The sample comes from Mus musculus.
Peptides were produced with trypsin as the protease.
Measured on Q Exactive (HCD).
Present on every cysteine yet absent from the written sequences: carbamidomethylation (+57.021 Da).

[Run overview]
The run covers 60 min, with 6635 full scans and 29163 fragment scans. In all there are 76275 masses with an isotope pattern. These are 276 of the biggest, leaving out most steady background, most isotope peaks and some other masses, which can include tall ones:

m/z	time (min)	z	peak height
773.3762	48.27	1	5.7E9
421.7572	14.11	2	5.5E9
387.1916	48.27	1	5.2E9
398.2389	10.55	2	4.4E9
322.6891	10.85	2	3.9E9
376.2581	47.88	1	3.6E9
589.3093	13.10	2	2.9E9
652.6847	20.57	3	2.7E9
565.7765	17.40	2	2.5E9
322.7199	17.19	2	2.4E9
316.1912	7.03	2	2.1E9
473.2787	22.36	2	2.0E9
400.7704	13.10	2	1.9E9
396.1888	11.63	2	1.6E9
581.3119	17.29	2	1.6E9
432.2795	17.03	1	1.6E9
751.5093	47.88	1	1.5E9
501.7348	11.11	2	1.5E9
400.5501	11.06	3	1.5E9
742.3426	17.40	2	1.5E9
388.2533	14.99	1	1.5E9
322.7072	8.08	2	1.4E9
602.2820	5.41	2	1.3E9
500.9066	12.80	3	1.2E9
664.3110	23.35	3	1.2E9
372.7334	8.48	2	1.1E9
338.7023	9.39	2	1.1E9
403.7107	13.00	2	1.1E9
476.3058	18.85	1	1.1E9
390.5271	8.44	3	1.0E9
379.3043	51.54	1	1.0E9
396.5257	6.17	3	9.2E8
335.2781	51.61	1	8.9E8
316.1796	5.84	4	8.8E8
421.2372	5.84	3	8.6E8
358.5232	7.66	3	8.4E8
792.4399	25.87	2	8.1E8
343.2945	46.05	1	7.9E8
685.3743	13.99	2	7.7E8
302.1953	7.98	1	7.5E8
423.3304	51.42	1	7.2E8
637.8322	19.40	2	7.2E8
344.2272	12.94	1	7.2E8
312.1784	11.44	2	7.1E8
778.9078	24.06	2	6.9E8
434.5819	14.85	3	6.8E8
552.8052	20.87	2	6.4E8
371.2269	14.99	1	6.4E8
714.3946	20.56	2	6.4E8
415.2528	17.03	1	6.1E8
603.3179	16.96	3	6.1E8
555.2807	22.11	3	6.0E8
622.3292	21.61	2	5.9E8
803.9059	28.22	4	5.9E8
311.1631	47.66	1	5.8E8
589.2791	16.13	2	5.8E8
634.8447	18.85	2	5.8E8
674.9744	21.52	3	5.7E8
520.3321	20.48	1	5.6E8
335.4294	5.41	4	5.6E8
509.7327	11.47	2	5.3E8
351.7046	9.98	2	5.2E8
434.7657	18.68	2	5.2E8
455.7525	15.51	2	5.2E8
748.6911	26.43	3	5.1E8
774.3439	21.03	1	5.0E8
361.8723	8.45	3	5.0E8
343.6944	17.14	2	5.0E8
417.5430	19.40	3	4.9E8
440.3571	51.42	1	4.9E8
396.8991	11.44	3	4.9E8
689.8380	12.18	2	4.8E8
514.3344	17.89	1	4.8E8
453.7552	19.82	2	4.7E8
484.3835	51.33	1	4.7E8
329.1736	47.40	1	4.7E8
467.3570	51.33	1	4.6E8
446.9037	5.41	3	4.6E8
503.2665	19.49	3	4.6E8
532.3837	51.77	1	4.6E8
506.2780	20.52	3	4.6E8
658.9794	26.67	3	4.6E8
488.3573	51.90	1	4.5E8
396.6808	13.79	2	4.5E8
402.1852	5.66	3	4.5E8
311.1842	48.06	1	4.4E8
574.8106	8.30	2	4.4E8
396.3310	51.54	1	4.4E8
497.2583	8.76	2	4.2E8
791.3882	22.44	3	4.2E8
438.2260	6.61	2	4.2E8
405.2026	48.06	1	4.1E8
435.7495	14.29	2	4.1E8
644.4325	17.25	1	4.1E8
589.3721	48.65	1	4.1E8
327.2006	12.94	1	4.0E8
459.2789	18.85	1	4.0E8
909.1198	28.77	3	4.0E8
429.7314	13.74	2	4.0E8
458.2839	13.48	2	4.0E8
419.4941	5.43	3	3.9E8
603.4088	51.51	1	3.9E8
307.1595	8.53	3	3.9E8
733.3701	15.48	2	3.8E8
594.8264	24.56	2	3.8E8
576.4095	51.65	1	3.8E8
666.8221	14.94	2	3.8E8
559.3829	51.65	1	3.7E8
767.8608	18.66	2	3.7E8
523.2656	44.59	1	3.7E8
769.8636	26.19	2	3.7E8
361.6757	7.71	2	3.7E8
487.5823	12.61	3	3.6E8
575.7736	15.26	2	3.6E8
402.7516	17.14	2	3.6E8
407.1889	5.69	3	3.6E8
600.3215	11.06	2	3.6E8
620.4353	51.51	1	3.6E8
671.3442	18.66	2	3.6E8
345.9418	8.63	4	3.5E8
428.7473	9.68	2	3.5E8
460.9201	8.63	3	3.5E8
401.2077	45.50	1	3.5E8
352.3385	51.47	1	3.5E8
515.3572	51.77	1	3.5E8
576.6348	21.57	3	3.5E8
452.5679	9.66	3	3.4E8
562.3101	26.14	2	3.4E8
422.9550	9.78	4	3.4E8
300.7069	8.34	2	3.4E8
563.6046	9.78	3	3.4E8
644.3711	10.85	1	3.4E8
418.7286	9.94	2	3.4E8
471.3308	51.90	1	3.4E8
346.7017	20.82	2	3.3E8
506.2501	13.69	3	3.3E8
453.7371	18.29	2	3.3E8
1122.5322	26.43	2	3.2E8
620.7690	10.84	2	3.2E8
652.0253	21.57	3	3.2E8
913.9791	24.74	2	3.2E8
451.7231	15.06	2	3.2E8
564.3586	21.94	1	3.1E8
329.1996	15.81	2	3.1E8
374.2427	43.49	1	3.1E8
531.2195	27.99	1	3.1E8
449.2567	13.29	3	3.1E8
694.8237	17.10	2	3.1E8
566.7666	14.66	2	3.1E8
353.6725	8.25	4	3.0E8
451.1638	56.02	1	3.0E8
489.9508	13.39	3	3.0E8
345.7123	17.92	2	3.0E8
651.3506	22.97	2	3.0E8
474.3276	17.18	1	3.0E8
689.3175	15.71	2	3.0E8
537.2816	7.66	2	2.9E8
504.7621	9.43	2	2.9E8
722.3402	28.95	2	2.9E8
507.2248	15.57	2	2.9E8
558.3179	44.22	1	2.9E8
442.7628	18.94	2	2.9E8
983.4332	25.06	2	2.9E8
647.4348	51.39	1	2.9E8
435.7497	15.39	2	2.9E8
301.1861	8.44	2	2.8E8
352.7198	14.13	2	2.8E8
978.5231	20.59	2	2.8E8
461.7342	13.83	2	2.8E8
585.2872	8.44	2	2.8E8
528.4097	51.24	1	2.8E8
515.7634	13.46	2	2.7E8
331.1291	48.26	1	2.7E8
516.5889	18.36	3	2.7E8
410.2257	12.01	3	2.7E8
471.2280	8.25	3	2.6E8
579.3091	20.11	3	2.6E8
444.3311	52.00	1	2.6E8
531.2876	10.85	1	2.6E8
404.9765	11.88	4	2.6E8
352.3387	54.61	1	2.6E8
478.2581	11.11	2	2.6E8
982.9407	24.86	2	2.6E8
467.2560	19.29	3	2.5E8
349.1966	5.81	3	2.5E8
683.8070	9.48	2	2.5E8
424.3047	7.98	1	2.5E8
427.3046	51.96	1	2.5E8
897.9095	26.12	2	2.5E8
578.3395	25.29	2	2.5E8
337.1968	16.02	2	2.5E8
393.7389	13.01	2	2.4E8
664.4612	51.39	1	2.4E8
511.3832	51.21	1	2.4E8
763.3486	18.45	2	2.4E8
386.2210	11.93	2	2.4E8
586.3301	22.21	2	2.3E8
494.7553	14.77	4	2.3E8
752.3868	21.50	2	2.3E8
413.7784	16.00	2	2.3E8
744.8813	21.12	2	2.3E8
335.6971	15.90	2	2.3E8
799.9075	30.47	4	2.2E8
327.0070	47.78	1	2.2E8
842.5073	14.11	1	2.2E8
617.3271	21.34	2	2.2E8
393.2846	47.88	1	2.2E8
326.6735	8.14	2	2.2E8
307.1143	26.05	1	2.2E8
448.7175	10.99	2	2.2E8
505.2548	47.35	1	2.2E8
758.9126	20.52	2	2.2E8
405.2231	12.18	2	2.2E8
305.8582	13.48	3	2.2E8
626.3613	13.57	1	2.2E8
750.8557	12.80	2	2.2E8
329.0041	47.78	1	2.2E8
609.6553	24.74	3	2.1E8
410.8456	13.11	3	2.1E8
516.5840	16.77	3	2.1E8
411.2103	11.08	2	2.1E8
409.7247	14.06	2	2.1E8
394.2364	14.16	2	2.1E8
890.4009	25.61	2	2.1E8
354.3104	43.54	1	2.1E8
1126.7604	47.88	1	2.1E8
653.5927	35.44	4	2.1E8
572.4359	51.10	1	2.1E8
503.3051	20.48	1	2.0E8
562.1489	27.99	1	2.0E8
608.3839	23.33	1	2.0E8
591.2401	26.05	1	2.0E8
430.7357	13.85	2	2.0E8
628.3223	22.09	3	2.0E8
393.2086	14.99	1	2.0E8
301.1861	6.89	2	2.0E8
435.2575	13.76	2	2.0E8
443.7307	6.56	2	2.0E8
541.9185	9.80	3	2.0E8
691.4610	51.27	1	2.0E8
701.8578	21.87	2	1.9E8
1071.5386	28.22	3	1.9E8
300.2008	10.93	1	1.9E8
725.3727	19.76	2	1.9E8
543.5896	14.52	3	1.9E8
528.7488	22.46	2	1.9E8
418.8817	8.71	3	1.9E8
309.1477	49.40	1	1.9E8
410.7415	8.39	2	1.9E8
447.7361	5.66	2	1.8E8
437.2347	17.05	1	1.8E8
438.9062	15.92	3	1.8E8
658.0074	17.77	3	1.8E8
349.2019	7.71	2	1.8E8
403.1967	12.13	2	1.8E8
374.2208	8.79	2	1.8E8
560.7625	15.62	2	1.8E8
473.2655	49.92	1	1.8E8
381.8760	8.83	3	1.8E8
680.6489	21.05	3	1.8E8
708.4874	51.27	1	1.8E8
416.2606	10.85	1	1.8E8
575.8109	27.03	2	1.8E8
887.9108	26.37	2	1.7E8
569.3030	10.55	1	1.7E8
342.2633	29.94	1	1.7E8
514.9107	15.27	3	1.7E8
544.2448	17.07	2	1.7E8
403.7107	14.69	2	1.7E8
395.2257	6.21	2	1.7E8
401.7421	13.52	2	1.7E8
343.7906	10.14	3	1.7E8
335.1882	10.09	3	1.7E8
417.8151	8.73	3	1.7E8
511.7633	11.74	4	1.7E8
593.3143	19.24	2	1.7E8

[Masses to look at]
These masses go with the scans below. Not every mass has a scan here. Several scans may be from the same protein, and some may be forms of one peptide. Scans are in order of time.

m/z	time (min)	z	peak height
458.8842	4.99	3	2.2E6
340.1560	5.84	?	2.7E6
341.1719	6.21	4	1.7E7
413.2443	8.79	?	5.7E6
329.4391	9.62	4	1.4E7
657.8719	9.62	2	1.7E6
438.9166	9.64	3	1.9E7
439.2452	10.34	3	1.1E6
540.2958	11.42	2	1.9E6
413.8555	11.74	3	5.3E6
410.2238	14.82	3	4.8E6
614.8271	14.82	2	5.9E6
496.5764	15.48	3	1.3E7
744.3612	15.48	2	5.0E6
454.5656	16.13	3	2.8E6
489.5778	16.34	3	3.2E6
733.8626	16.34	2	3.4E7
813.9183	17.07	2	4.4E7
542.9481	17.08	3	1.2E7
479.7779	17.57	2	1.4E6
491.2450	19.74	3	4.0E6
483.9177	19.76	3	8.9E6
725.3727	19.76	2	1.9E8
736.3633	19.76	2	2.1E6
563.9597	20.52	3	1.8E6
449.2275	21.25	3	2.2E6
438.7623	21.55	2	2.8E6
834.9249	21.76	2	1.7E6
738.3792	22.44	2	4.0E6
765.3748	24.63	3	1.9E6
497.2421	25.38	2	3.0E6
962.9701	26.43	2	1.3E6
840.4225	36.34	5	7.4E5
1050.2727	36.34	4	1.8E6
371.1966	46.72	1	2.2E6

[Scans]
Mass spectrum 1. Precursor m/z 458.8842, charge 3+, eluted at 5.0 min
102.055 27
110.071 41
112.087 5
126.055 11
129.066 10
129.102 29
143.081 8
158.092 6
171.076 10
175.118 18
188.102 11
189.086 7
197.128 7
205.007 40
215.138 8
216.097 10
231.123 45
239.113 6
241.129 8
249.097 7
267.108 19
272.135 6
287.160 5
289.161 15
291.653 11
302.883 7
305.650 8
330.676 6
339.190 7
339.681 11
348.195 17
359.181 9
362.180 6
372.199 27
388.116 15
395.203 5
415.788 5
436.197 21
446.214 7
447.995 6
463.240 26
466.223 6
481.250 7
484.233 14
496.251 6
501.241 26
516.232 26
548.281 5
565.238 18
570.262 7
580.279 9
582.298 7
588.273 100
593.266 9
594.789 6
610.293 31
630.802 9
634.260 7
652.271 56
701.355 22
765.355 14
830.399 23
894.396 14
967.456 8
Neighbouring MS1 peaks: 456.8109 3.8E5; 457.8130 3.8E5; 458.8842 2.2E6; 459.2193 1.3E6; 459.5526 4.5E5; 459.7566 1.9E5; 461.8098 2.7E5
First choice: NTKHEISEM[+15.9949]NR
Assignment confidence: firm
Protein: Keratin, type II cytoskeletal 5 (KRT5, P13647, Homo sapiens) (or a close relative), a common contaminant
Ions assigned: 102.055 -> imm. E, 110.071 -> imm. H, 112.087 -> imm. R-17, 158.092 -> y1-17, 175.118 -> y1, 188.102 -> a2, 216.097 -> b2, 241.129 -> b4^2, 272.135 -> y2-17, 289.161 -> y2, 305.650 -> b5^2, 372.199 -> y3-64, 395.203 -> int(KHE), 436.197 -> y3, 463.240 -> b4-18, 481.250 -> b4, 484.233 -> y8-64^2, 496.251 -> int(TKHE), 501.241 -> y4-64, 516.232 -> y8^2, 548.281 -> y9-64^2, 565.238 -> y4, 580.279 -> y9^2, 582.298 -> a5, 588.273 -> y5-64, 593.266 -> b5-17, 610.293 -> b5, 630.802 -> y10^2, 634.260 -> y5-18, 652.271 -> y5, 701.355 -> y6-64, 765.355 -> y6, 830.399 -> y7-64, 894.396 -> y7, 967.456 -> y8-64

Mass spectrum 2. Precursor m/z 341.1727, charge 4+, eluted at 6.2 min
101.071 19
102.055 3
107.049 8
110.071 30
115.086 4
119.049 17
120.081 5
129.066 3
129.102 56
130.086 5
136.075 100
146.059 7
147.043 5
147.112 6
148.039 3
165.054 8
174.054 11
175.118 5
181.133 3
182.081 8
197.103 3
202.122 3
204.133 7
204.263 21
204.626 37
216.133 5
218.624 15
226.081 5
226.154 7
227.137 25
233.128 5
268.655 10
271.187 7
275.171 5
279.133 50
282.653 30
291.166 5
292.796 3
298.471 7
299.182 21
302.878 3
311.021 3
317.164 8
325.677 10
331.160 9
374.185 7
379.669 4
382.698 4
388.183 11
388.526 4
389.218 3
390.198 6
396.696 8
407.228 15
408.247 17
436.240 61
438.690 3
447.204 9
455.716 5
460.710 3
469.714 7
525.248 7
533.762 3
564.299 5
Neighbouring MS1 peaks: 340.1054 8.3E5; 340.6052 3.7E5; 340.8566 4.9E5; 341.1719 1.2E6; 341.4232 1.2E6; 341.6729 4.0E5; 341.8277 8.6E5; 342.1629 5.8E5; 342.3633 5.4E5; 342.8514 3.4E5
First choice: R[+28.0313]GGHQNNYKPY
Assignment confidence: good
Protein: Heterogeneous nuclear ribonucleoprotein A/B (Hnrnpab, Q99020)
Ions assigned: 101.071 -> imm. Q, 110.071 -> imm. H, 136.075 -> imm. Y, 182.081 -> y1, 218.624 -> b4^2, 226.154 -> int(KP), 271.187 -> a3, 279.133 -> y2, 282.653 -> b5^2, 299.182 -> b3, 331.160 -> b6-17^2, 388.183 -> b7-17^2, 389.218 -> y3-18, 390.198 -> y3-17, 396.696 -> b7^2, 407.228 -> y3, 408.247 -> a4, 436.240 -> b4, 469.714 -> b8-17^2, 533.762 -> b9-17^2, 564.299 -> b5

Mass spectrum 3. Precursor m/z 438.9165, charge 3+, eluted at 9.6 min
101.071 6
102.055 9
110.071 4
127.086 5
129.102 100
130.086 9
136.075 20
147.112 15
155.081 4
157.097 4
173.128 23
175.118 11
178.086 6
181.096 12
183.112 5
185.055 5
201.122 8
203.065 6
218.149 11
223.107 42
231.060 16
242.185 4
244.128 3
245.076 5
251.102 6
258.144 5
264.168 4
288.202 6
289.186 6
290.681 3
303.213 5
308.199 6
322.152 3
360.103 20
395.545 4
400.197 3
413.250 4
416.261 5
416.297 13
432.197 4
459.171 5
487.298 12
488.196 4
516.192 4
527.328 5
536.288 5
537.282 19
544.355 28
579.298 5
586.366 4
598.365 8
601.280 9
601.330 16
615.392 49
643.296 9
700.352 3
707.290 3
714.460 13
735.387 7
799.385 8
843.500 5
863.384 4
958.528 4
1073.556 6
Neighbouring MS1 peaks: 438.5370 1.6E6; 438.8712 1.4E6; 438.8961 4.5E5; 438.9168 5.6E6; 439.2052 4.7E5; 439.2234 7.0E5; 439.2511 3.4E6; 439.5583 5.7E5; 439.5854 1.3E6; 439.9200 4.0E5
First choice: LKDDEVAQLRK
Assignment confidence: firm
Protein: L-lactate dehydrogenase B chain (Ldhb, P16125)
Ions assigned: 101.071 -> imm. Q, 102.055 -> imm. E, 129.102 -> y1-18, 130.086 -> y1-17, 147.112 -> y1, 242.185 -> b2, 264.168 -> y4-17^2, 303.213 -> y2, 308.199 -> y5^2, 360.103 -> int(DDE), 413.250 -> y7-18^2, 416.297 -> y3, 459.171 -> int(DDEV), 488.196 -> int(KDDE), 527.328 -> y4-17, 537.282 -> y9^2, 544.355 -> y4, 598.365 -> y5-17, 601.280 -> b5, 601.330 -> y10^2, 615.392 -> y5, 700.352 -> b6, 714.460 -> y6, 843.500 -> y7, 958.528 -> y8, 1073.556 -> y9

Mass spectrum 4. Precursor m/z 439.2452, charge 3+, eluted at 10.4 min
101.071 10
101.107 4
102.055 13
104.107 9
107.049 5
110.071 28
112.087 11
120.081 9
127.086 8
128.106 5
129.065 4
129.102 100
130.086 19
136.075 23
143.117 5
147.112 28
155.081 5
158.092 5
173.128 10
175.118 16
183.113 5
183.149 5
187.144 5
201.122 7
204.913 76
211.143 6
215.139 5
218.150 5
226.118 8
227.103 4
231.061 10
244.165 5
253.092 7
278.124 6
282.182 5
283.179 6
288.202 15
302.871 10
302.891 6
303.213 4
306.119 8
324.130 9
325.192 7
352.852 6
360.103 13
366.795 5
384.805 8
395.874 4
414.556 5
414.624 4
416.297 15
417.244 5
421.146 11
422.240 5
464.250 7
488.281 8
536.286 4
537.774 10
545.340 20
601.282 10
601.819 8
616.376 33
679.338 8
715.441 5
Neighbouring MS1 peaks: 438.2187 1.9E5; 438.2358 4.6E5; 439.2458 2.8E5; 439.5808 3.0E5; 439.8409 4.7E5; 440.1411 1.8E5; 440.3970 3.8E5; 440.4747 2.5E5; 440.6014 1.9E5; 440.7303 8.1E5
Compared with scan 3, the neutral mass is about 0.99 Da heavier. Shared peaks include scan 3's b5, y1, y2 and y3. Shifted by that mass, divided by the ion's charge: scan 3's y4 to 545.340, y5 to 616.376, y6 to 715.441, y9^2 to 537.774, y10^2 to 601.819.
First choice: LKDDEVAQ[+0.9840]LRK
Assignment confidence: firm
Protein: L-lactate dehydrogenase B chain (Ldhb, P16125)
Ions assigned: 101.107 -> imm. K, 102.055 -> imm. E, 112.087 -> imm. R-17, 129.102 -> y1-18, 130.086 -> y1-17, 147.112 -> y1, 303.213 -> y2, 360.103 -> int(DDE), 416.297 -> y3, 537.774 -> y9^2, 545.340 -> y4, 601.282 -> b5, 601.819 -> y10^2, 616.376 -> y5, 715.441 -> y6

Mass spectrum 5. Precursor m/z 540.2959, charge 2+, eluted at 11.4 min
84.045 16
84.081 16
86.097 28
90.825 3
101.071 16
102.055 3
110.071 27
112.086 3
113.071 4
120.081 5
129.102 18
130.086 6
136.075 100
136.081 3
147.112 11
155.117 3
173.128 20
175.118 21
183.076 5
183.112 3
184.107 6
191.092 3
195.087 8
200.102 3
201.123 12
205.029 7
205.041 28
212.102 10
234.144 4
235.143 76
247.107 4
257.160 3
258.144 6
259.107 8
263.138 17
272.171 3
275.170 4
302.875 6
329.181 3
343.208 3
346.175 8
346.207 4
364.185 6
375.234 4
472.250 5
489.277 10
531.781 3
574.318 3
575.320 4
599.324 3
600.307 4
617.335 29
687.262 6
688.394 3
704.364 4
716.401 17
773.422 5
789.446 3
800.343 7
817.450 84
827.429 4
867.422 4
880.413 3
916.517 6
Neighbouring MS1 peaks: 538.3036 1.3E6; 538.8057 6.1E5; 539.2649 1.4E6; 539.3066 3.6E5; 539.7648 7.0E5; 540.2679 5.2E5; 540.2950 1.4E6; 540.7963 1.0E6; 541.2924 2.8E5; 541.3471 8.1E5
First choice: YVTVQNTVR
Assignment confidence: firm
Protein: Acyl-coenzyme A thioesterase 9, mitochondrial (Acot9, Q9R0X4) (or a close relative)
Ions assigned: 84.045 -> imm. Q-17, 101.071 -> imm. Q, 112.086 -> imm. R-17, 136.075 -> imm. Y, 173.128 -> int(VT-28), 175.118 -> y1, 183.112 -> int(VT-18), 201.123 -> int(VT), 235.143 -> a2, 257.160 -> y2-17, 263.138 -> b2, 329.181 -> int(TVQ), 346.175 -> b3-18, 364.185 -> b3, 375.234 -> y3, 472.250 -> y4-17, 489.277 -> y4, 531.781 -> precursor-17^2, 599.324 -> y5-18, 600.307 -> y5-17, 617.335 -> y5, 716.401 -> y6, 817.450 -> y7, 916.517 -> y8

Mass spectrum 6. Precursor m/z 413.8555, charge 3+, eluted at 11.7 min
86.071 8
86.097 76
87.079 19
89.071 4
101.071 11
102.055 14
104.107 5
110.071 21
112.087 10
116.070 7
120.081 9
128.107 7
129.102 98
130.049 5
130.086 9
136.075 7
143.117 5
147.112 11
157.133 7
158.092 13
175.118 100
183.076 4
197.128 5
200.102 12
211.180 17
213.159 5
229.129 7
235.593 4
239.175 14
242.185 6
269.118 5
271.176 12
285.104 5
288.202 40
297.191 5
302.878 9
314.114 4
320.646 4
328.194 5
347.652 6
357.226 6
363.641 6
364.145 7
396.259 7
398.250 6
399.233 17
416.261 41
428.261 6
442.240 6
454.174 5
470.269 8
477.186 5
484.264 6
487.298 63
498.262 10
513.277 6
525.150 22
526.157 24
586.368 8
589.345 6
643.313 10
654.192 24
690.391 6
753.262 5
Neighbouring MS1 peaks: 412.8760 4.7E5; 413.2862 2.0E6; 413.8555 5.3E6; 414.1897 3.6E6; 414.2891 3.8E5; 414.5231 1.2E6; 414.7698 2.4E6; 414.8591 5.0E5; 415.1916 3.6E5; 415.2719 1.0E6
First choice: LKDDEVAQLR plus an iron(III) ion in place of three protons (+52.911 Da), site not determined
Assignment confidence: good
Protein: L-lactate dehydrogenase B chain (Ldhb, P16125)
Ions assigned: 86.097 -> imm. L/I, 101.071 -> imm. Q, 102.055 -> imm. E, 112.087 -> imm. R-17, 158.092 -> y1-17, 175.118 -> y1, 200.102 -> int(AQ), 242.185 -> b2, 271.176 -> y2-17, 288.202 -> y2, 398.250 -> y3-18, 399.233 -> y3-17, 416.261 -> y3, 470.269 -> y4-17, 487.298 -> y4, 525.150 -> b4, 586.368 -> y5, 654.192 -> b5, 753.262 -> b6

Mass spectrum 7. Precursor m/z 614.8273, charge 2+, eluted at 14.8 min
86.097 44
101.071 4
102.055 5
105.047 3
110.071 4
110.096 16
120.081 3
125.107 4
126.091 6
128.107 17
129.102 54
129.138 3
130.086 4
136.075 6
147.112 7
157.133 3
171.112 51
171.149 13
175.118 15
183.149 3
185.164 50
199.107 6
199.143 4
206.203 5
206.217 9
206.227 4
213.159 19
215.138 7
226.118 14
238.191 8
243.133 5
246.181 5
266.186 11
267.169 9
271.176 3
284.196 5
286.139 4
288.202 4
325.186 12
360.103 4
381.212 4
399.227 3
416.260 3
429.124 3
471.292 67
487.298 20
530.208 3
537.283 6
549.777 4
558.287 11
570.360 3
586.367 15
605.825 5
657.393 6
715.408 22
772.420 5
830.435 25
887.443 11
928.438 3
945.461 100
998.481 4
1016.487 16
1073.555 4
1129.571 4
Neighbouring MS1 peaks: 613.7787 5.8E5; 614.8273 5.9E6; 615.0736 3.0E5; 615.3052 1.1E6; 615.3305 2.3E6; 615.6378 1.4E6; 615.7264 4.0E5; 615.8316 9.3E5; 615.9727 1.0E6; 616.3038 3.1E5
Against scan 6, this peptide measures about 10.90 Da lighter. Shared peaks include that scan's y1, y2, y3, y4 and y5.
First choice: [+42.0106]-LKDDEVAQLR
Assignment confidence: fair
Protein: L-lactate dehydrogenase B chain (Ldhb, P16125), if the peptide is right
Ions assigned: 86.097 -> imm. L/I, 101.071 -> imm. Q, 102.055 -> imm. E, 128.107 -> a1, 175.118 -> y1, 266.186 -> b2-18, 267.169 -> b2-17, 271.176 -> y2-17, 284.196 -> b2, 288.202 -> y2, 360.103 -> int(DDE), 381.212 -> b3-18, 399.227 -> b3, 416.260 -> y3, 487.298 -> y4, 537.283 -> y9^2, 586.367 -> y5, 605.825 -> precursor-18^2, 715.408 -> y6, 830.435 -> y7, 928.438 -> y8-17, 945.461 -> y8, 1073.555 -> y9

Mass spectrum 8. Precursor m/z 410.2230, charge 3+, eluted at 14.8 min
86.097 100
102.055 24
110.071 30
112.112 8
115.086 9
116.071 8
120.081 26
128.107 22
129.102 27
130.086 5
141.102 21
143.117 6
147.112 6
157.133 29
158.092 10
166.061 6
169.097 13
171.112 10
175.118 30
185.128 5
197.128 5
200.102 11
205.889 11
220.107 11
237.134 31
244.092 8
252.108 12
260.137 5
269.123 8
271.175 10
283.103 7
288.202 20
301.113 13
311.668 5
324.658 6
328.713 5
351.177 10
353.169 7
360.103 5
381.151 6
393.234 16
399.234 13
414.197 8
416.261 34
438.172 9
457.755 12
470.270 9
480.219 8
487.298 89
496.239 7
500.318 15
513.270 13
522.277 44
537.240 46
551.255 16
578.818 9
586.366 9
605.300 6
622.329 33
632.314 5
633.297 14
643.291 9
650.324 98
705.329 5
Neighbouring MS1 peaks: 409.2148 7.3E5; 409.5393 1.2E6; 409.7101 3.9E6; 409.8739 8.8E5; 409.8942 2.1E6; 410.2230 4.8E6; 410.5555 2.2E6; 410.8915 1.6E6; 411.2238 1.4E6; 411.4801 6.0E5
Relative to scan 6, this peptide measures about 10.90 Da lighter. Shared peaks include scan 6's y1, y2, y3, y4 and y5. Shifted by that mass: that scan's b5 to 643.291.
First choice: [+42.0106]-LKDDEVAQLR
Assignment confidence: fair
Next best: LK[+42.0106]DDEVAQLR [speculative]
The peaks do not settle the modification site.
Protein: L-lactate dehydrogenase B chain (Ldhb, P16125)
Ions assigned, taking the likeliest candidate: 86.097 -> imm. L/I, 102.055 -> imm. E, 128.107 -> a1, 158.092 -> y1-17, 175.118 -> y1, 271.175 -> y2-17, 288.202 -> y2, 360.103 -> int(DDE), 399.234 -> y3-17, 416.261 -> y3, 470.270 -> y4-17, 487.298 -> y4, 496.239 -> b4-18, 586.366 -> y5, 643.291 -> b5

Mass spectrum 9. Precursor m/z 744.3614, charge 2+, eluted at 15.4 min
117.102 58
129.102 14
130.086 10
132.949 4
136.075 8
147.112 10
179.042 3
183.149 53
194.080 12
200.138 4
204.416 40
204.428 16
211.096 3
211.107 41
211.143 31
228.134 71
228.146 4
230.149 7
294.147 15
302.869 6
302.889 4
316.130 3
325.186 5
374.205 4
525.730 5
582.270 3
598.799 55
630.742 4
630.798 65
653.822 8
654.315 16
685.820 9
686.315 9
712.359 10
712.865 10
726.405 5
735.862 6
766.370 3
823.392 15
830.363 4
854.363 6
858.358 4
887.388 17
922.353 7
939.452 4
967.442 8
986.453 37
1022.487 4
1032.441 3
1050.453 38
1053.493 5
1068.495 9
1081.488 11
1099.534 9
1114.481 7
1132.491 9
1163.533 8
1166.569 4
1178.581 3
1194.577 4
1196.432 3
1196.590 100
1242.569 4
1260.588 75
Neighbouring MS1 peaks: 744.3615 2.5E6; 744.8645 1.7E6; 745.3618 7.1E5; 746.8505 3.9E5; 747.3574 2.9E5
First choice: VQPIYGGTNEIM[+15.9949]K plus a sodium ion in place of a proton (+21.982 Da), site not determined
Assignment confidence: good
Protein: Long-chain specific acyl-CoA dehydrogenase, mitochondrial (Acadl, P51174)
Ions assigned: 129.102 -> y1-18, 130.086 -> y1-17, 136.075 -> imm. Y, 147.112 -> y1, 183.149 -> int(PI-28), 200.138 -> a2, 211.107 -> b2-17, 211.143 -> int(PI), 228.134 -> b2, 230.149 -> y2-64, 294.147 -> y2, 325.186 -> b3, 374.205 -> int(PIY), 525.730 -> y9^2, 582.270 -> y10^2, 598.799 -> y11-64^2, 630.798 -> y11^2, 685.820 -> y12-18^2, 686.315 -> y12-17^2, 712.359 -> precursor-64^2, 712.865 -> precursor-64^2 13C, 766.370 -> y7-64, 823.392 -> y8-64, 830.363 -> y7, 887.388 -> y8, 986.453 -> y9-64, 1032.441 -> y9-18, 1050.453 -> y9, 1053.493 -> a10, 1081.488 -> b10, 1099.534 -> y10-64, 1163.533 -> y10, 1194.577 -> b11, 1196.590 -> y11-64, 1242.569 -> y11-18, 1260.588 -> y11

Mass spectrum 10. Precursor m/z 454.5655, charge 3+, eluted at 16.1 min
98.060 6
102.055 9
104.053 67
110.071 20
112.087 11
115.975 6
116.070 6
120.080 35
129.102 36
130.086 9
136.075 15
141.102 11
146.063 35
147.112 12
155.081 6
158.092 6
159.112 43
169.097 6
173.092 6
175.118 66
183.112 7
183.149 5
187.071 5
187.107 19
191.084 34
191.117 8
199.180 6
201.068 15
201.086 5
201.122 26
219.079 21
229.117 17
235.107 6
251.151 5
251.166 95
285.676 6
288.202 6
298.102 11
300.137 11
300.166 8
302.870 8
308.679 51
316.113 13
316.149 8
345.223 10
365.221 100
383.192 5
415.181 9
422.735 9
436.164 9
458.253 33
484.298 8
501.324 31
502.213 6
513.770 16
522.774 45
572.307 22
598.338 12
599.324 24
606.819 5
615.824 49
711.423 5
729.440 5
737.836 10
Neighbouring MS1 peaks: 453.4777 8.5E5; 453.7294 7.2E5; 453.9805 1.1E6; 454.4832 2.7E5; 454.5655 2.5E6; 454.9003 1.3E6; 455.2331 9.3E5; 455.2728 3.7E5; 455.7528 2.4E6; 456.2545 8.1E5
First choice: MSVEADIN[+0.9840]GLRR
Assignment confidence: firm
Protein: Keratin, type I cytoskeletal 14 (KRT14, P02533, Homo sapiens) (or a close relative), a common contaminant
Ions assigned: 102.055 -> imm. E, 104.053 -> imm. M, 112.087 -> imm. R-17, 158.092 -> y1-17, 159.112 -> int(SV-28), 169.097 -> int(SV-18), 173.092 -> int(EA-28), 175.118 -> y1, 187.071 -> int(AD), 187.107 -> int(SV), 191.084 -> a2, 201.068 -> b2-18, 201.086 -> int(EA), 201.122 -> int(VE-28), 219.079 -> b2, 229.117 -> int(VE), 251.166 -> y4^2, 298.102 -> int(EAD-18), 300.137 -> b3-18, 300.166 -> y5-17^2, 308.679 -> y5^2, 316.113 -> int(EAD), 316.149 -> int(SVE), 365.221 -> y6^2, 415.181 -> int(VEAD), 422.735 -> y7^2, 458.253 -> y8^2, 484.298 -> y4-17, 501.324 -> y4, 513.770 -> y9-18^2, 522.774 -> y9^2, 572.307 -> y10^2, 599.324 -> y5-17, 606.819 -> y11-18^2, 615.824 -> y11^2, 729.440 -> y6

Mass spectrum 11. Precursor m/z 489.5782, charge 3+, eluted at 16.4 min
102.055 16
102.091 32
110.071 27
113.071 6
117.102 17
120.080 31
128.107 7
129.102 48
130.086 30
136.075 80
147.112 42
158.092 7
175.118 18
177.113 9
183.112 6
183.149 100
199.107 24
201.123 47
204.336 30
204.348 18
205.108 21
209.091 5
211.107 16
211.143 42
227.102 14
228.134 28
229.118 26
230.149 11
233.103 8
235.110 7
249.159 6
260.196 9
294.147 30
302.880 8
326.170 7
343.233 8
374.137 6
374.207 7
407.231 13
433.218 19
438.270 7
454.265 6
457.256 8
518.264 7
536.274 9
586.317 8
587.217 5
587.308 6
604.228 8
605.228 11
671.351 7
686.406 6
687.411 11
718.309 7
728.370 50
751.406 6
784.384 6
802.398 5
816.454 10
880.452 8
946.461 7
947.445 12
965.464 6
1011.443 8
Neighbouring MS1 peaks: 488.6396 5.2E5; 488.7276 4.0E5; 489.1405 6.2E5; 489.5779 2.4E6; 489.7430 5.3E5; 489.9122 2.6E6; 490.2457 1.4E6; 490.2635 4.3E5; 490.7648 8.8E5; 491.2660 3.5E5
Compared with scan 9, the neutral mass is about 21.00 Da lighter. Shared peaks include scan 9's b2, y1 and y2.
First choice: VQPIYGGTN[+0.9840]EIM[+15.9949]K
Assignment confidence: good
Next best: VQ[+0.9840]PIYGGTNEIM[+15.9949]K [speculative]
The peaks do not settle the modification site.
Protein: Long-chain specific acyl-CoA dehydrogenase, mitochondrial (Acadl, P51174)
Ions assigned, taking the likeliest candidate: 102.055 -> imm. E, 129.102 -> y1-18, 130.086 -> y1-17, 136.075 -> imm. Y, 147.112 -> y1, 211.107 -> b2-17, 228.134 -> b2, 230.149 -> y2-64, 294.147 -> y2, 343.233 -> y3-64, 374.207 -> int(PIY), 407.231 -> y3, 438.270 -> b4, 518.264 -> y4-18, 536.274 -> y4, 1011.443 -> y9-18

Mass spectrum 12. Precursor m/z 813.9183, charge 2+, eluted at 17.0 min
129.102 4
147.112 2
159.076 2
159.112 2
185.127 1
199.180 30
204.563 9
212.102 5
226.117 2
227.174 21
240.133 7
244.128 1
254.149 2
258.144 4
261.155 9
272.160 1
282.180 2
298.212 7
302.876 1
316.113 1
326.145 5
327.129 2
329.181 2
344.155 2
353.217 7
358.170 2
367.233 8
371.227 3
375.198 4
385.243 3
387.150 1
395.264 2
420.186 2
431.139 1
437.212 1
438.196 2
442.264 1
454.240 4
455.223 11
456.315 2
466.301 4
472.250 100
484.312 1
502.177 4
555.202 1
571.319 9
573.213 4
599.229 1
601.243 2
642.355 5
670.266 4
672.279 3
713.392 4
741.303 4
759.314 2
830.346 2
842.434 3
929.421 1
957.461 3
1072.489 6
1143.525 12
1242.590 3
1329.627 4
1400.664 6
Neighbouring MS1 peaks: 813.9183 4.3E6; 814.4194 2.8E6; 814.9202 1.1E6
First choice: LIASVADDEAAVPNNK
Assignment confidence: firm
Protein: L-lactate dehydrogenase B chain (Ldhb, P16125)
Ions assigned: 129.102 -> y1-18, 147.112 -> y1, 159.076 -> int(AS), 185.127 -> int(IA), 199.180 -> a2, 212.102 -> int(PN), 227.174 -> b2, 240.133 -> int(ASV-18), 244.128 -> y2-17, 254.149 -> int(IAS-18), 258.144 -> int(ASV), 261.155 -> y2, 272.160 -> int(IAS), 298.212 -> b3, 316.113 -> int(DEA), 326.145 -> int(PNN), 329.181 -> int(ASVA), 358.170 -> y3-17, 367.233 -> b4-18, 371.227 -> int(IASV), 375.198 -> y3, 385.243 -> b4, 387.150 -> int(DEAA), 431.139 -> int(ADDE), 454.240 -> y4-18, 455.223 -> y4-17, 456.315 -> a5, 466.301 -> b5-18, 472.250 -> y4, 484.312 -> b5, 571.319 -> y5, 642.355 -> y6, 713.392 -> y7, 842.434 -> y8, 957.461 -> y9, 1072.489 -> y10, 1143.525 -> y11, 1242.590 -> y12, 1329.627 -> y13, 1400.664 -> y14

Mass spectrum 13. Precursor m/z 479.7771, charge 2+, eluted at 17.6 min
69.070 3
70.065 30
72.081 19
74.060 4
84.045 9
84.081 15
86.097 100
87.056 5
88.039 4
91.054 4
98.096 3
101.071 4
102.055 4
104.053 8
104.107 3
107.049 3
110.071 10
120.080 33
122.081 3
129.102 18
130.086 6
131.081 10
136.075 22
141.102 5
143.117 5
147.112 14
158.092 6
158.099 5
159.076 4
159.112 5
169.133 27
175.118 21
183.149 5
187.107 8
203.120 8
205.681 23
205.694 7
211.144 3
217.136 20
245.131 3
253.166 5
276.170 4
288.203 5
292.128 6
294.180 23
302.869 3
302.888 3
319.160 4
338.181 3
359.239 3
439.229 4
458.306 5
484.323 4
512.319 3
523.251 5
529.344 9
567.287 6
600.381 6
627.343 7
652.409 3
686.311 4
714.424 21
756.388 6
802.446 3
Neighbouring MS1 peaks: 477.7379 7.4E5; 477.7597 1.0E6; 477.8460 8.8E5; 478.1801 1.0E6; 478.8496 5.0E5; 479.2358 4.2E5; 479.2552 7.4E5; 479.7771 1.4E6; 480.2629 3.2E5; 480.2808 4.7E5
First choice: LMNAAVALR
Assignment confidence: firm
Protein: L-threonine aldolase (Tha1, Q6XPS7)
Ions assigned: 72.081 -> imm. V, 86.097 -> imm. L/I, 87.056 -> imm. N, 104.053 -> imm. M, 158.092 -> y1-17, 175.118 -> y1, 217.136 -> a2, 245.131 -> b2, 288.203 -> y2, 359.239 -> y3, 458.306 -> y4, 512.319 -> y5-17, 529.344 -> y5, 600.381 -> y6, 714.424 -> y7

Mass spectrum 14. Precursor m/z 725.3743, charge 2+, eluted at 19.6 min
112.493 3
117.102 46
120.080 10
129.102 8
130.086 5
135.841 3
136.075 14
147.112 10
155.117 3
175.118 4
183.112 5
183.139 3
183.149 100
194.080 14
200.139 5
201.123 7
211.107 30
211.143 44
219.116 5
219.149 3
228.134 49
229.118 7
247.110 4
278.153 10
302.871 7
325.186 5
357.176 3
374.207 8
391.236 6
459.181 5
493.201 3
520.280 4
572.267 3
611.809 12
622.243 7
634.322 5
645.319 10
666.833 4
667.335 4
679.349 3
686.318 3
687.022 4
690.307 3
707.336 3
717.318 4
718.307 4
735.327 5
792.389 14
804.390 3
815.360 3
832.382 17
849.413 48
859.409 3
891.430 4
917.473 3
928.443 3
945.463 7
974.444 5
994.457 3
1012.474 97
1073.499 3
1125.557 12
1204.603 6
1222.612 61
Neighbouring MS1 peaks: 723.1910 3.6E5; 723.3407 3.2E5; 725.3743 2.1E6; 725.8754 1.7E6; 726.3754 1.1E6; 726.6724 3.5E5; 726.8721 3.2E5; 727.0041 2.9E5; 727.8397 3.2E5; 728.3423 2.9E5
Against scan 9, the neutral mass is about 37.97 Da lighter. Shared peaks include that scan's b2, b3 and y1. Shifted by that mass: that scan's y7 to 792.389, y8 to 849.413, y9 to 1012.474, y10 to 1125.557, y11 to 1222.612.
First choice: VQPIYGGTNEIMK
Assignment confidence: firm
Protein: Long-chain specific acyl-CoA dehydrogenase, mitochondrial (Acadl, P51174)
Ions assigned: 129.102 -> y1-18, 130.086 -> y1-17, 136.075 -> imm. Y, 147.112 -> y1, 183.149 -> int(PI-28), 200.139 -> a2, 211.107 -> b2-17, 211.143 -> int(PI), 228.134 -> b2, 278.153 -> y2, 325.186 -> b3, 357.176 -> int(NEI), 374.207 -> y3-17, 391.236 -> y3, 520.280 -> y4, 611.809 -> y11^2, 634.322 -> y5, 666.833 -> y12-18^2, 667.335 -> y12-18^2 13C, 792.389 -> y7, 832.382 -> y8-17, 849.413 -> y8, 994.457 -> y9-18, 1012.474 -> y9, 1125.557 -> y10, 1204.603 -> y11-18, 1222.612 -> y11

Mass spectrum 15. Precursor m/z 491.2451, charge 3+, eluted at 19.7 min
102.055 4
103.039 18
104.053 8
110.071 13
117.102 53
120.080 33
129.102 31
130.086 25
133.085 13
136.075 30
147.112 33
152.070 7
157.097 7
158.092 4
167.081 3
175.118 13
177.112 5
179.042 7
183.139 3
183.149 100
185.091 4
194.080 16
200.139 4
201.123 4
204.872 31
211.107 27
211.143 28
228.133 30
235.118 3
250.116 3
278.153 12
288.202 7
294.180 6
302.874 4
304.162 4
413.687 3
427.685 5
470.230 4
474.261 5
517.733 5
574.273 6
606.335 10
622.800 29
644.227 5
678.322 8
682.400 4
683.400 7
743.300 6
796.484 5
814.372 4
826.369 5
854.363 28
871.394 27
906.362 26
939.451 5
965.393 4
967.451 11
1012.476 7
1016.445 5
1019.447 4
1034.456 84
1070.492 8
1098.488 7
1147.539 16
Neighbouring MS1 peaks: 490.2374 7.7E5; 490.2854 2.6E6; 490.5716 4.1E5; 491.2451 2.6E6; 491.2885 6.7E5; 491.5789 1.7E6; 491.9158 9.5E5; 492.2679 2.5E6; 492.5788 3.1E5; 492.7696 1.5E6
Relative to scan 9, this peptide measures about 15.99 Da lighter. Shared peaks include that scan's b2 and y1. Shifted by that mass, divided by the ion's charge: scan 9's y2 to 278.153, y7 to 814.372, y8 to 871.394, y9 to 1034.456, y9^2 to 517.733.
First choice: VQPIYGGTNEIMK + a sodium ion in place of a proton (+21.982 Da) (site open)
Assignment confidence: good
Protein: Long-chain specific acyl-CoA dehydrogenase, mitochondrial (Acadl, P51174)
Ions assigned: 104.053 -> imm. M, 129.102 -> y1-18, 130.086 -> y1-17, 136.075 -> imm. Y, 147.112 -> y1, 183.149 -> int(PI-28), 200.139 -> a2, 211.107 -> b2-17, 211.143 -> int(PI), 228.133 -> b2, 278.153 -> y2, 427.685 -> y8-17^2, 517.733 -> y9^2, 574.273 -> y10^2, 622.800 -> y11^2, 678.322 -> y12-17^2, 814.372 -> y7, 854.363 -> y8-17, 871.394 -> y8, 1016.445 -> y9-18, 1034.456 -> y9, 1147.539 -> y10

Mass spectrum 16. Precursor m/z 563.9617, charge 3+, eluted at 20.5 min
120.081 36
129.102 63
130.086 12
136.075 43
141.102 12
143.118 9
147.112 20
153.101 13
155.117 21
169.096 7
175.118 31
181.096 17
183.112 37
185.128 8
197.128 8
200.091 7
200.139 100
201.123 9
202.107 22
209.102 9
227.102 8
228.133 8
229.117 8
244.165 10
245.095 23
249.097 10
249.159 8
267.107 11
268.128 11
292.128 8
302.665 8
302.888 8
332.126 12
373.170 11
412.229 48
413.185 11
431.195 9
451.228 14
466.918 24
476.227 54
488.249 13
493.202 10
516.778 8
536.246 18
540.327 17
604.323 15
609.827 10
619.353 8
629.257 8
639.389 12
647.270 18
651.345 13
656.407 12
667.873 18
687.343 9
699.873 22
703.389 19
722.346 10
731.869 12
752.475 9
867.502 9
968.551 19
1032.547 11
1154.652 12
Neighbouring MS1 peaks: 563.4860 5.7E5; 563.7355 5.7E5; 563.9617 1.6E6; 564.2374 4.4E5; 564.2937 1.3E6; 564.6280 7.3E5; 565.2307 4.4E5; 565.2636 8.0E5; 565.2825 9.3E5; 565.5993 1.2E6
First choice: NLPM[+15.9949]SVTDIVKPGM[+15.9949]R
Assignment confidence: firm
Protein: DnaJ homolog subfamily B member 4 (Dnajb4, Q9D832)
Ions assigned: 175.118 -> y1, 200.139 -> a2, 228.133 -> b2, 302.665 -> y5^2, 332.126 -> int(PM[+15.9949]S), 412.229 -> y4-64, 431.195 -> int(PM[+15.9949]SV), 476.227 -> y4, 488.249 -> y13^3, 516.778 -> y9^2, 540.327 -> y5-64, 604.323 -> y5, 609.827 -> y11^2, 639.389 -> y6-64, 647.270 -> int(PM[+15.9949]SVTD), 699.873 -> y13-64^2, 703.389 -> y6, 731.869 -> y13^2, 752.475 -> y7-64, 867.502 -> y8-64, 968.551 -> y9-64, 1032.547 -> y9, 1154.652 -> y11-64

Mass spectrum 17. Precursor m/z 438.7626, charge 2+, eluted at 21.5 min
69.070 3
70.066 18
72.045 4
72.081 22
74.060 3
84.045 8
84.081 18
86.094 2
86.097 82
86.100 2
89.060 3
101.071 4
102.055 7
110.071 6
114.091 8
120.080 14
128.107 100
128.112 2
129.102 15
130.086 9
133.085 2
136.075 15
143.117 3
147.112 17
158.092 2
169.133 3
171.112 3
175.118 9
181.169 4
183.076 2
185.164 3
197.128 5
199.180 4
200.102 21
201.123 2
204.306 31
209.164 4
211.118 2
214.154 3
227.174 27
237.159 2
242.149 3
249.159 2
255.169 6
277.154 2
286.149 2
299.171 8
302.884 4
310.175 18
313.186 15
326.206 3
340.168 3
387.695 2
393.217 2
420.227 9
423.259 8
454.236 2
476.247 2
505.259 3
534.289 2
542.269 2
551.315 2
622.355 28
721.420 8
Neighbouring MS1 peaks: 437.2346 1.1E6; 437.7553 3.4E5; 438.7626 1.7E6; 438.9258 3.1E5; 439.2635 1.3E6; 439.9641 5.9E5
First choice: [+42.0106]-LVAQLYK
Assignment confidence: good
Protein: Citrate synthase, mitochondrial (Cs, Q9CZU6)
Ions assigned: 72.081 -> imm. V, 84.045 -> imm. Q-17, 84.081 -> imm. K-17, 86.097 -> imm. L/I, 101.071 -> imm. Q, 128.107 -> a1, 129.102 -> y1-18, 130.086 -> y1-17, 136.075 -> imm. Y, 143.117 -> int(VA-28), 147.112 -> y1, 171.112 -> int(VA), 200.102 -> int(AQ), 214.154 -> int(QL-28), 227.174 -> a2, 237.159 -> b2-18, 242.149 -> int(QL), 249.159 -> int(LY-28), 255.169 -> b2, 277.154 -> int(LY), 299.171 -> int(VAQ), 310.175 -> y2, 313.186 -> int(AQL), 326.206 -> b3, 423.259 -> y3, 476.247 -> int(AQLY), 534.289 -> y4-17, 551.315 -> y4, 622.355 -> y5, 721.420 -> y6

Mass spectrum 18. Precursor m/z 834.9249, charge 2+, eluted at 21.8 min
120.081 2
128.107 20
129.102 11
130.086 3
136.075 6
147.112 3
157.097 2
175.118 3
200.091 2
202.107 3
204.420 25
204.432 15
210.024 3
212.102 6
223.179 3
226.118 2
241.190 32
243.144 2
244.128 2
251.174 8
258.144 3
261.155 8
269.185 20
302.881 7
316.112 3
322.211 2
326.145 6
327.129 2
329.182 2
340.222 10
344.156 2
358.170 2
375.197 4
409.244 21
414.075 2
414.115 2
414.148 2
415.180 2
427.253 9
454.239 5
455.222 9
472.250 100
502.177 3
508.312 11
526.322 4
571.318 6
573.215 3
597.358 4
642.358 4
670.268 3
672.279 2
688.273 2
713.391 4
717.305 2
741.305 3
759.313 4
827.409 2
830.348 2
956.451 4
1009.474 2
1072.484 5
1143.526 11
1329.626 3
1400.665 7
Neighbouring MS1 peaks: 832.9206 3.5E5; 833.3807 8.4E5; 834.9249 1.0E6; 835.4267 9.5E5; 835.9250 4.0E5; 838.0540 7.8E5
Against scan 12, this peptide measures about 42.01 Da heavier. Recurring here: scan 12's y4, y5, y6, y7, y10, y11, y13 and y14. Shifted by that mass: that scan's b2 to 269.185, b3 to 340.222, b4 to 427.253, b5 to 526.322.
First choice: [+42.0106]-LIASVADDEAAVPNNK
Assignment confidence: fair
Protein: L-lactate dehydrogenase B chain (Ldhb, P16125), if the peptide is right
Ions assigned: 128.107 -> a1, 129.102 -> y1-18, 130.086 -> y1-17, 147.112 -> y1, 212.102 -> int(PN), 241.190 -> a2, 243.144 -> y2-18, 244.128 -> y2-17, 251.174 -> b2-18, 258.144 -> int(ASV), 261.155 -> y2, 269.185 -> b2, 316.112 -> int(DEA), 322.211 -> b3-18, 326.145 -> int(PNN), 329.182 -> int(ASVA), 340.222 -> b3, 358.170 -> y3-17, 375.197 -> y3, 409.244 -> b4-18, 427.253 -> b4, 454.239 -> y4-18, 455.222 -> y4-17, 472.250 -> y4, 508.312 -> b5-18, 526.322 -> b5, 571.318 -> y5, 597.358 -> b6, 642.358 -> y6, 713.391 -> y7, 827.409 -> b8, 956.451 -> b9, 1009.474 -> b10-18, 1072.484 -> y10, 1143.526 -> y11, 1329.626 -> y13, 1400.665 -> y14

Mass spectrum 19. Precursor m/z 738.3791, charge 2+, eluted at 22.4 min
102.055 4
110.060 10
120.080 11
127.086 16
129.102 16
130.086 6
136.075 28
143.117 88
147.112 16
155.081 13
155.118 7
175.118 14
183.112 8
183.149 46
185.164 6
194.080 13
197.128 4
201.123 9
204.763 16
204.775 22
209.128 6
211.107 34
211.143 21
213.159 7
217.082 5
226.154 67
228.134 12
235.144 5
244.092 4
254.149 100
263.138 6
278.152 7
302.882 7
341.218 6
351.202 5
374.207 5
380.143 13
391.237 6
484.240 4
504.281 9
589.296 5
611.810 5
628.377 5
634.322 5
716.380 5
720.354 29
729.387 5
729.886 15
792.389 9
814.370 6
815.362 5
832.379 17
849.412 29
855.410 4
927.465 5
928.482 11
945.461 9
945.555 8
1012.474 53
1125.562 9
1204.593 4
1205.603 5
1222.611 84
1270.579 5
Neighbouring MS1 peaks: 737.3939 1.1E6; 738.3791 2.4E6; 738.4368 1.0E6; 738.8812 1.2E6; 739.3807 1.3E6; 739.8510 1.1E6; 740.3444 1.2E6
Compared with scan 14, this peptide measures about 26.01 Da heavier. Recurring here: that scan's y3, y5, y7, y8, y9, y10, y11 and y11^2. Shifted by that mass: scan 14's b2 to 254.149, b3 to 351.202.
First choice: [+26.0157]-VQPIYGGTNEIMK
Assignment confidence: good
Protein: Long-chain specific acyl-CoA dehydrogenase, mitochondrial (Acadl, P51174)
Ions assigned: 102.055 -> imm. E, 129.102 -> y1-18, 130.086 -> y1-17, 136.075 -> imm. Y, 147.112 -> y1, 183.149 -> int(PI-28), 211.143 -> int(PI), 226.154 -> a2, 244.092 -> int(NE), 254.149 -> b2, 278.152 -> y2, 351.202 -> b3, 374.207 -> y3-17, 391.237 -> y3, 589.296 -> int(PIYGGT), 611.810 -> y11^2, 634.322 -> y5, 792.389 -> y7, 832.379 -> y8-17, 849.412 -> y8, 1012.474 -> y9, 1125.562 -> y10, 1204.593 -> y11-18, 1205.603 -> y11-18 13C, 1222.611 -> y11

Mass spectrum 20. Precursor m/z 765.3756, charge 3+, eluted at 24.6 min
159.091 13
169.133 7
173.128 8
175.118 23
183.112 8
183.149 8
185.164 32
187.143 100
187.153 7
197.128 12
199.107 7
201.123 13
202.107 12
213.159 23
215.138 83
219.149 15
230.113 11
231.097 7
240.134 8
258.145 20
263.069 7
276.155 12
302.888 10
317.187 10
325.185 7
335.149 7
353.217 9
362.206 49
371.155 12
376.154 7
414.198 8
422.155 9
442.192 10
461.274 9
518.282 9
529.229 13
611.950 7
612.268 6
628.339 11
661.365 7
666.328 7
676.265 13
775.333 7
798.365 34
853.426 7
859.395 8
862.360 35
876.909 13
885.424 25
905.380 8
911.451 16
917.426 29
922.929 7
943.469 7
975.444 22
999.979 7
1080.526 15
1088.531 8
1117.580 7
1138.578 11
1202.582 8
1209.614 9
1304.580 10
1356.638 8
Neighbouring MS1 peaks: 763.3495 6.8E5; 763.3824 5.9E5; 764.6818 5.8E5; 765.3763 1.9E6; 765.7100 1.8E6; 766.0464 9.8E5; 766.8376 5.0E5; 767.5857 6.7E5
First choice: TLFVPTNTM[+15.9949]ANLISVM[+15.9949]GHCR
Assignment confidence: firm
Protein: L-threonine aldolase (Tha1, Q6XPS7)
Ions assigned: 173.128 -> int(IS-28), 175.118 -> y1, 183.112 -> int(IS-18), 187.143 -> a2, 197.128 -> b2-18, 199.107 -> int(PT), 201.123 -> int(IS), 215.138 -> b2, 335.149 -> y2, 362.206 -> b3, 414.198 -> int(PTNT), 461.274 -> b4, 529.229 -> y4, 612.268 -> y5-64, 676.265 -> y5, 775.333 -> y6, 798.365 -> y7-64, 862.360 -> y7, 885.424 -> y16-64^2, 911.451 -> y8-64, 917.426 -> y16^2, 975.444 -> y8, 1088.531 -> y9, 1138.578 -> y10-64, 1202.582 -> y10, 1209.614 -> y11-64

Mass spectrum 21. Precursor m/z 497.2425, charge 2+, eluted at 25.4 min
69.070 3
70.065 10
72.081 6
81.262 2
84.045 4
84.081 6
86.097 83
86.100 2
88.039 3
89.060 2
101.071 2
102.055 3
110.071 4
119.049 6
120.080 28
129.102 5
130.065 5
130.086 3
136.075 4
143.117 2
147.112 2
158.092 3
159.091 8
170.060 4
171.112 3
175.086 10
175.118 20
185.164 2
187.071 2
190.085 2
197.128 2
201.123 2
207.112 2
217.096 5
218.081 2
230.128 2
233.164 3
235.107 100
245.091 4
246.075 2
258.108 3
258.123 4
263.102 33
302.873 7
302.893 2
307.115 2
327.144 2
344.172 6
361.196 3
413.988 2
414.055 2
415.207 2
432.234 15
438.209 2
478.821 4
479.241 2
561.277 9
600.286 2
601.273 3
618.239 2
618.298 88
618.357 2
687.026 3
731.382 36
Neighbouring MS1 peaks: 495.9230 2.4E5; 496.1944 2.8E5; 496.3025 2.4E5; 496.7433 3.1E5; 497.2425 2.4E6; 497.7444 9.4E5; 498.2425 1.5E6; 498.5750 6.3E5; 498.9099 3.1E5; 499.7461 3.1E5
First choice: DFIGEAWR
Assignment confidence: firm
Protein: L-threonine aldolase (Tha1, Q6XPS7)
Ions assigned: 84.045 -> imm. E-18, 86.097 -> imm. L/I, 88.039 -> a1, 102.055 -> imm. E, 120.080 -> imm. F, 143.117 -> int(IG-28), 158.092 -> y1-17, 159.091 -> imm. W, 171.112 -> int(IG), 175.118 -> y1, 187.071 -> int(GE), 230.128 -> int(AW-28), 235.107 -> a2, 245.091 -> b2-18, 258.108 -> int(GEA), 258.123 -> int(AW), 263.102 -> b2, 344.172 -> y2-17, 361.196 -> y2, 415.207 -> y3-17, 432.234 -> y3, 561.277 -> y4, 600.286 -> y5-18, 601.273 -> y5-17, 618.298 -> y5, 731.382 -> y6

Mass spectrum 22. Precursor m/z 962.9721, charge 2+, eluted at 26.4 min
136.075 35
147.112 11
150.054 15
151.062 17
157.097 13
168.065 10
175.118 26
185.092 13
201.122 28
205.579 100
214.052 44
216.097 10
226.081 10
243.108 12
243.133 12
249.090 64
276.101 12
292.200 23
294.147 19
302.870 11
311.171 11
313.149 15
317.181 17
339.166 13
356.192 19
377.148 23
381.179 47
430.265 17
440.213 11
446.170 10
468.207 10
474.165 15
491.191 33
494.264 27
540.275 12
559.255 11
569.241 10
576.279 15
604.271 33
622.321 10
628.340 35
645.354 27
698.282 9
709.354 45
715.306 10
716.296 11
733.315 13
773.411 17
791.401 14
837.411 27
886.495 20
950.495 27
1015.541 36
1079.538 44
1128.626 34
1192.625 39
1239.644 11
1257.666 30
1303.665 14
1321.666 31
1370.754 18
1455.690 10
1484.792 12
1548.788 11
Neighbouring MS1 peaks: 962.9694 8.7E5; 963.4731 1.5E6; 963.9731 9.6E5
First choice: TM[+15.9949]QNLEIELQSQLSM[+15.9949]K
Assignment confidence: firm
Protein: Keratin, type I cytoskeletal 14 (KRT14, P02533, Homo sapiens) (or a close relative), a common contaminant
Ions assigned: 147.112 -> y1, 185.092 -> b2-64, 201.122 -> int(LS), 216.097 -> int(QS), 243.108 -> int(QN), 243.133 -> int(LE), 249.090 -> b2, 276.101 -> int(M[+15.9949]Q), 294.147 -> y2, 313.149 -> b3-64, 317.181 -> y3-64, 356.192 -> int(QNL), 377.148 -> b3, 381.179 -> y3, 430.265 -> y4-64, 474.165 -> b4-17, 491.191 -> b4, 494.264 -> y4, 540.275 -> y9^2, 576.279 -> a5, 604.271 -> b5, 622.321 -> y5, 645.354 -> y6-64, 709.354 -> y6, 715.306 -> b6-18, 716.296 -> b6-17, 733.315 -> b6, 773.411 -> y7-64, 837.411 -> y7, 886.495 -> y8-64, 950.495 -> y8, 1015.541 -> y9-64, 1079.538 -> y9, 1128.626 -> y10-64, 1192.625 -> y10, 1257.666 -> y11-64, 1321.666 -> y11, 1370.754 -> y12-64, 1484.792 -> y13-64, 1548.788 -> y13

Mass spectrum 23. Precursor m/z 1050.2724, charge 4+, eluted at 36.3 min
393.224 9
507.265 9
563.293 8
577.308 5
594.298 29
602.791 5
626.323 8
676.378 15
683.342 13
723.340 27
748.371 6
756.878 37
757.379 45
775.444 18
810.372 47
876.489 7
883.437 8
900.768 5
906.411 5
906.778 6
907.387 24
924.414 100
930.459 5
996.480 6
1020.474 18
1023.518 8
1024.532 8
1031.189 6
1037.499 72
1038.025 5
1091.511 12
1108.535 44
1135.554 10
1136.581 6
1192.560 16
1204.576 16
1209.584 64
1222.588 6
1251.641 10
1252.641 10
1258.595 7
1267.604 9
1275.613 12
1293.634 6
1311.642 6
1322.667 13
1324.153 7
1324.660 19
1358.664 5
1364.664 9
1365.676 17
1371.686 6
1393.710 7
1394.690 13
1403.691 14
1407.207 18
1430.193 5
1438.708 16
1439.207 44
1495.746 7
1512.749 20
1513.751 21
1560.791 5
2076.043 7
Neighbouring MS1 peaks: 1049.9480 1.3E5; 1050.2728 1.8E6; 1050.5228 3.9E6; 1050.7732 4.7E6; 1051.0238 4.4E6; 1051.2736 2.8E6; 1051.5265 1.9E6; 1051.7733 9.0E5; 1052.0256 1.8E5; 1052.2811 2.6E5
First choice: AALPSHVVTM[+15.9949]LDNFPTNLHPM[+15.9949]SQLSAAITALNSESNFAR
Assignment confidence: firm
Protein: Citrate synthase, mitochondrial (Cs, Q9CZU6)
Ions assigned: 393.224 -> y3, 507.265 -> y4, 563.293 -> int(PTNLH), 577.308 -> b6, 594.298 -> y5, 626.323 -> b12^2, 676.378 -> b7, 683.342 -> b13^2, 723.340 -> y6, 748.371 -> b14-17^2, 756.878 -> b14^2, 757.379 -> b14^2 13C, 775.444 -> b8, 810.372 -> y7, 876.489 -> b9, 906.411 -> y8-18, 907.387 -> y8-17, 924.414 -> y8, 1020.474 -> y9-17, 1023.518 -> b10, 1037.499 -> y9, 1038.025 -> b19^2, 1091.511 -> y10-17, 1108.535 -> y10, 1192.560 -> y11-17, 1209.584 -> y11, 1251.641 -> b12, 1252.641 -> b12 13C, 1258.595 -> b23-18^2, 1267.604 -> b23^2, 1322.667 -> y12, 1324.153 -> b24^2, 1324.660 -> b24^2 13C, 1358.664 -> b25-18^2, 1365.676 -> b13, 1393.710 -> y13, 1430.193 -> b27-17^2, 1438.708 -> b27^2, 1439.207 -> b27^2 13C, 1512.749 -> b14, 1513.751 -> b14 13C

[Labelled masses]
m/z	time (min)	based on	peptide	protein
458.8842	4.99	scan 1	NTKHEISEM[+15.9949]NR	KRT5 of Homo sapiens (or a close relative), a contaminant
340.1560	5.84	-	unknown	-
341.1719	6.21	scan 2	R[+28.0313]GGHQNNYKPY	Hnrnpab
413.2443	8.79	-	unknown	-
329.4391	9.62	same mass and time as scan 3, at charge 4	LKDDEVAQLRK	Ldhb
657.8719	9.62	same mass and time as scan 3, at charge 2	LKDDEVAQLRK	Ldhb
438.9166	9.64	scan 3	LKDDEVAQLRK	Ldhb
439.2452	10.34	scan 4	LKDDEVAQ[+0.9840]LRK	Ldhb
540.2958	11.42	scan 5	YVTVQNTVR	Acot9 (or a close relative)
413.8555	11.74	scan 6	LKDDEVAQLR with an iron(III) ion in place of three protons (+52.911 Da) (unlocalised)	Ldhb
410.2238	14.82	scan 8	[+42.0106]-LKDDEVAQLR (site uncertain)	Ldhb
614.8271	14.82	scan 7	[+42.0106]-LKDDEVAQLR (uncertain)	Ldhb, if the peptide is right
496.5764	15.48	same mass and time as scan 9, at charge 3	VQPIYGGTNEIM[+15.9949]K and a sodium ion in place of a proton (+21.982 Da), position not fixed by the fragments	Acadl
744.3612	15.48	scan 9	VQPIYGGTNEIM[+15.9949]K with a sodium ion in place of a proton (+21.982 Da); the site is not settled	Acadl
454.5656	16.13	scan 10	MSVEADIN[+0.9840]GLRR	KRT14 of Homo sapiens (or a close relative), a contaminant
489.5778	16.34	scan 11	VQPIYGGTN[+0.9840]EIM[+15.9949]K (site uncertain)	Acadl
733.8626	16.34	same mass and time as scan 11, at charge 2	VQPIYGGTN[+0.9840]EIM[+15.9949]K (site uncertain)	Acadl
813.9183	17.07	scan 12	LIASVADDEAAVPNNK	Ldhb
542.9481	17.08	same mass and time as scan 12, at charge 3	LIASVADDEAAVPNNK	Ldhb
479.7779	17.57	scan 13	LMNAAVALR	Tha1
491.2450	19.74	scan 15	VQPIYGGTNEIMK with a sodium ion in place of a proton (+21.982 Da) (unlocalised)	Acadl
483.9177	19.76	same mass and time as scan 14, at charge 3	VQPIYGGTNEIMK	Acadl
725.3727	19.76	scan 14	VQPIYGGTNEIMK	Acadl
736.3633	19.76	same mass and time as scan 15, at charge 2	VQPIYGGTNEIMK with a sodium ion in place of a proton (+21.982 Da) (unlocalised)	Acadl
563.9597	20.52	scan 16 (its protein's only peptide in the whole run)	NLPM[+15.9949]SVTDIVKPGM[+15.9949]R	Dnajb4 (rests on one peptide)
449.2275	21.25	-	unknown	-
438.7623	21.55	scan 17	[+42.0106]-LVAQLYK	Cs
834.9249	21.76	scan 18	[+42.0106]-LIASVADDEAAVPNNK (uncertain)	Ldhb, if the peptide is right
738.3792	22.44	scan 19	[+26.0157]-VQPIYGGTNEIMK	Acadl
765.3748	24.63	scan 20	TLFVPTNTM[+15.9949]ANLISVM[+15.9949]GHCR	Tha1
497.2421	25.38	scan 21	DFIGEAWR	Tha1
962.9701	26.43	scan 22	TM[+15.9949]QNLEIELQSQLSM[+15.9949]K	KRT14 of Homo sapiens (or a close relative), a contaminant
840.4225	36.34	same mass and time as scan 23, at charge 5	AALPSHVVTM[+15.9949]LDNFPTNLHPM[+15.9949]SQLSAAITALNSESNFAR	Cs
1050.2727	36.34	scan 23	AALPSHVVTM[+15.9949]LDNFPTNLHPM[+15.9949]SQLSAAITALNSESNFAR	Cs
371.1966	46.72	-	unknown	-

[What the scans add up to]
- Scans 3, 4, 6, 8 and 12: 3 peptides of L-lactate dehydrogenase B chain (Ldhb, P16125). These scans cover residues 8-23 and 309-319 of its 334 residues. Scans 7 and 18 may belong here too.
- Scans 10 and 22: 2 peptides of Keratin, type I cytoskeletal 14 (KRT14, P02533, Homo sapiens), a common contaminant. These scans cover residues 212-223 and 337-352 of its 472 residues. 1 of the peptides could also come from a close relative.
- Scans 13, 20 and 21: 3 peptides of L-threonine aldolase (Tha1, Q6XPS7). These scans cover residues 91-110, 215-223 and 257-264 of its 400 residues.
- Scans 17 and 23: 2 peptides of Citrate synthase, mitochondrial (Cs, Q9CZU6). These scans cover residues 145-183 and 376-382 of its 464 residues.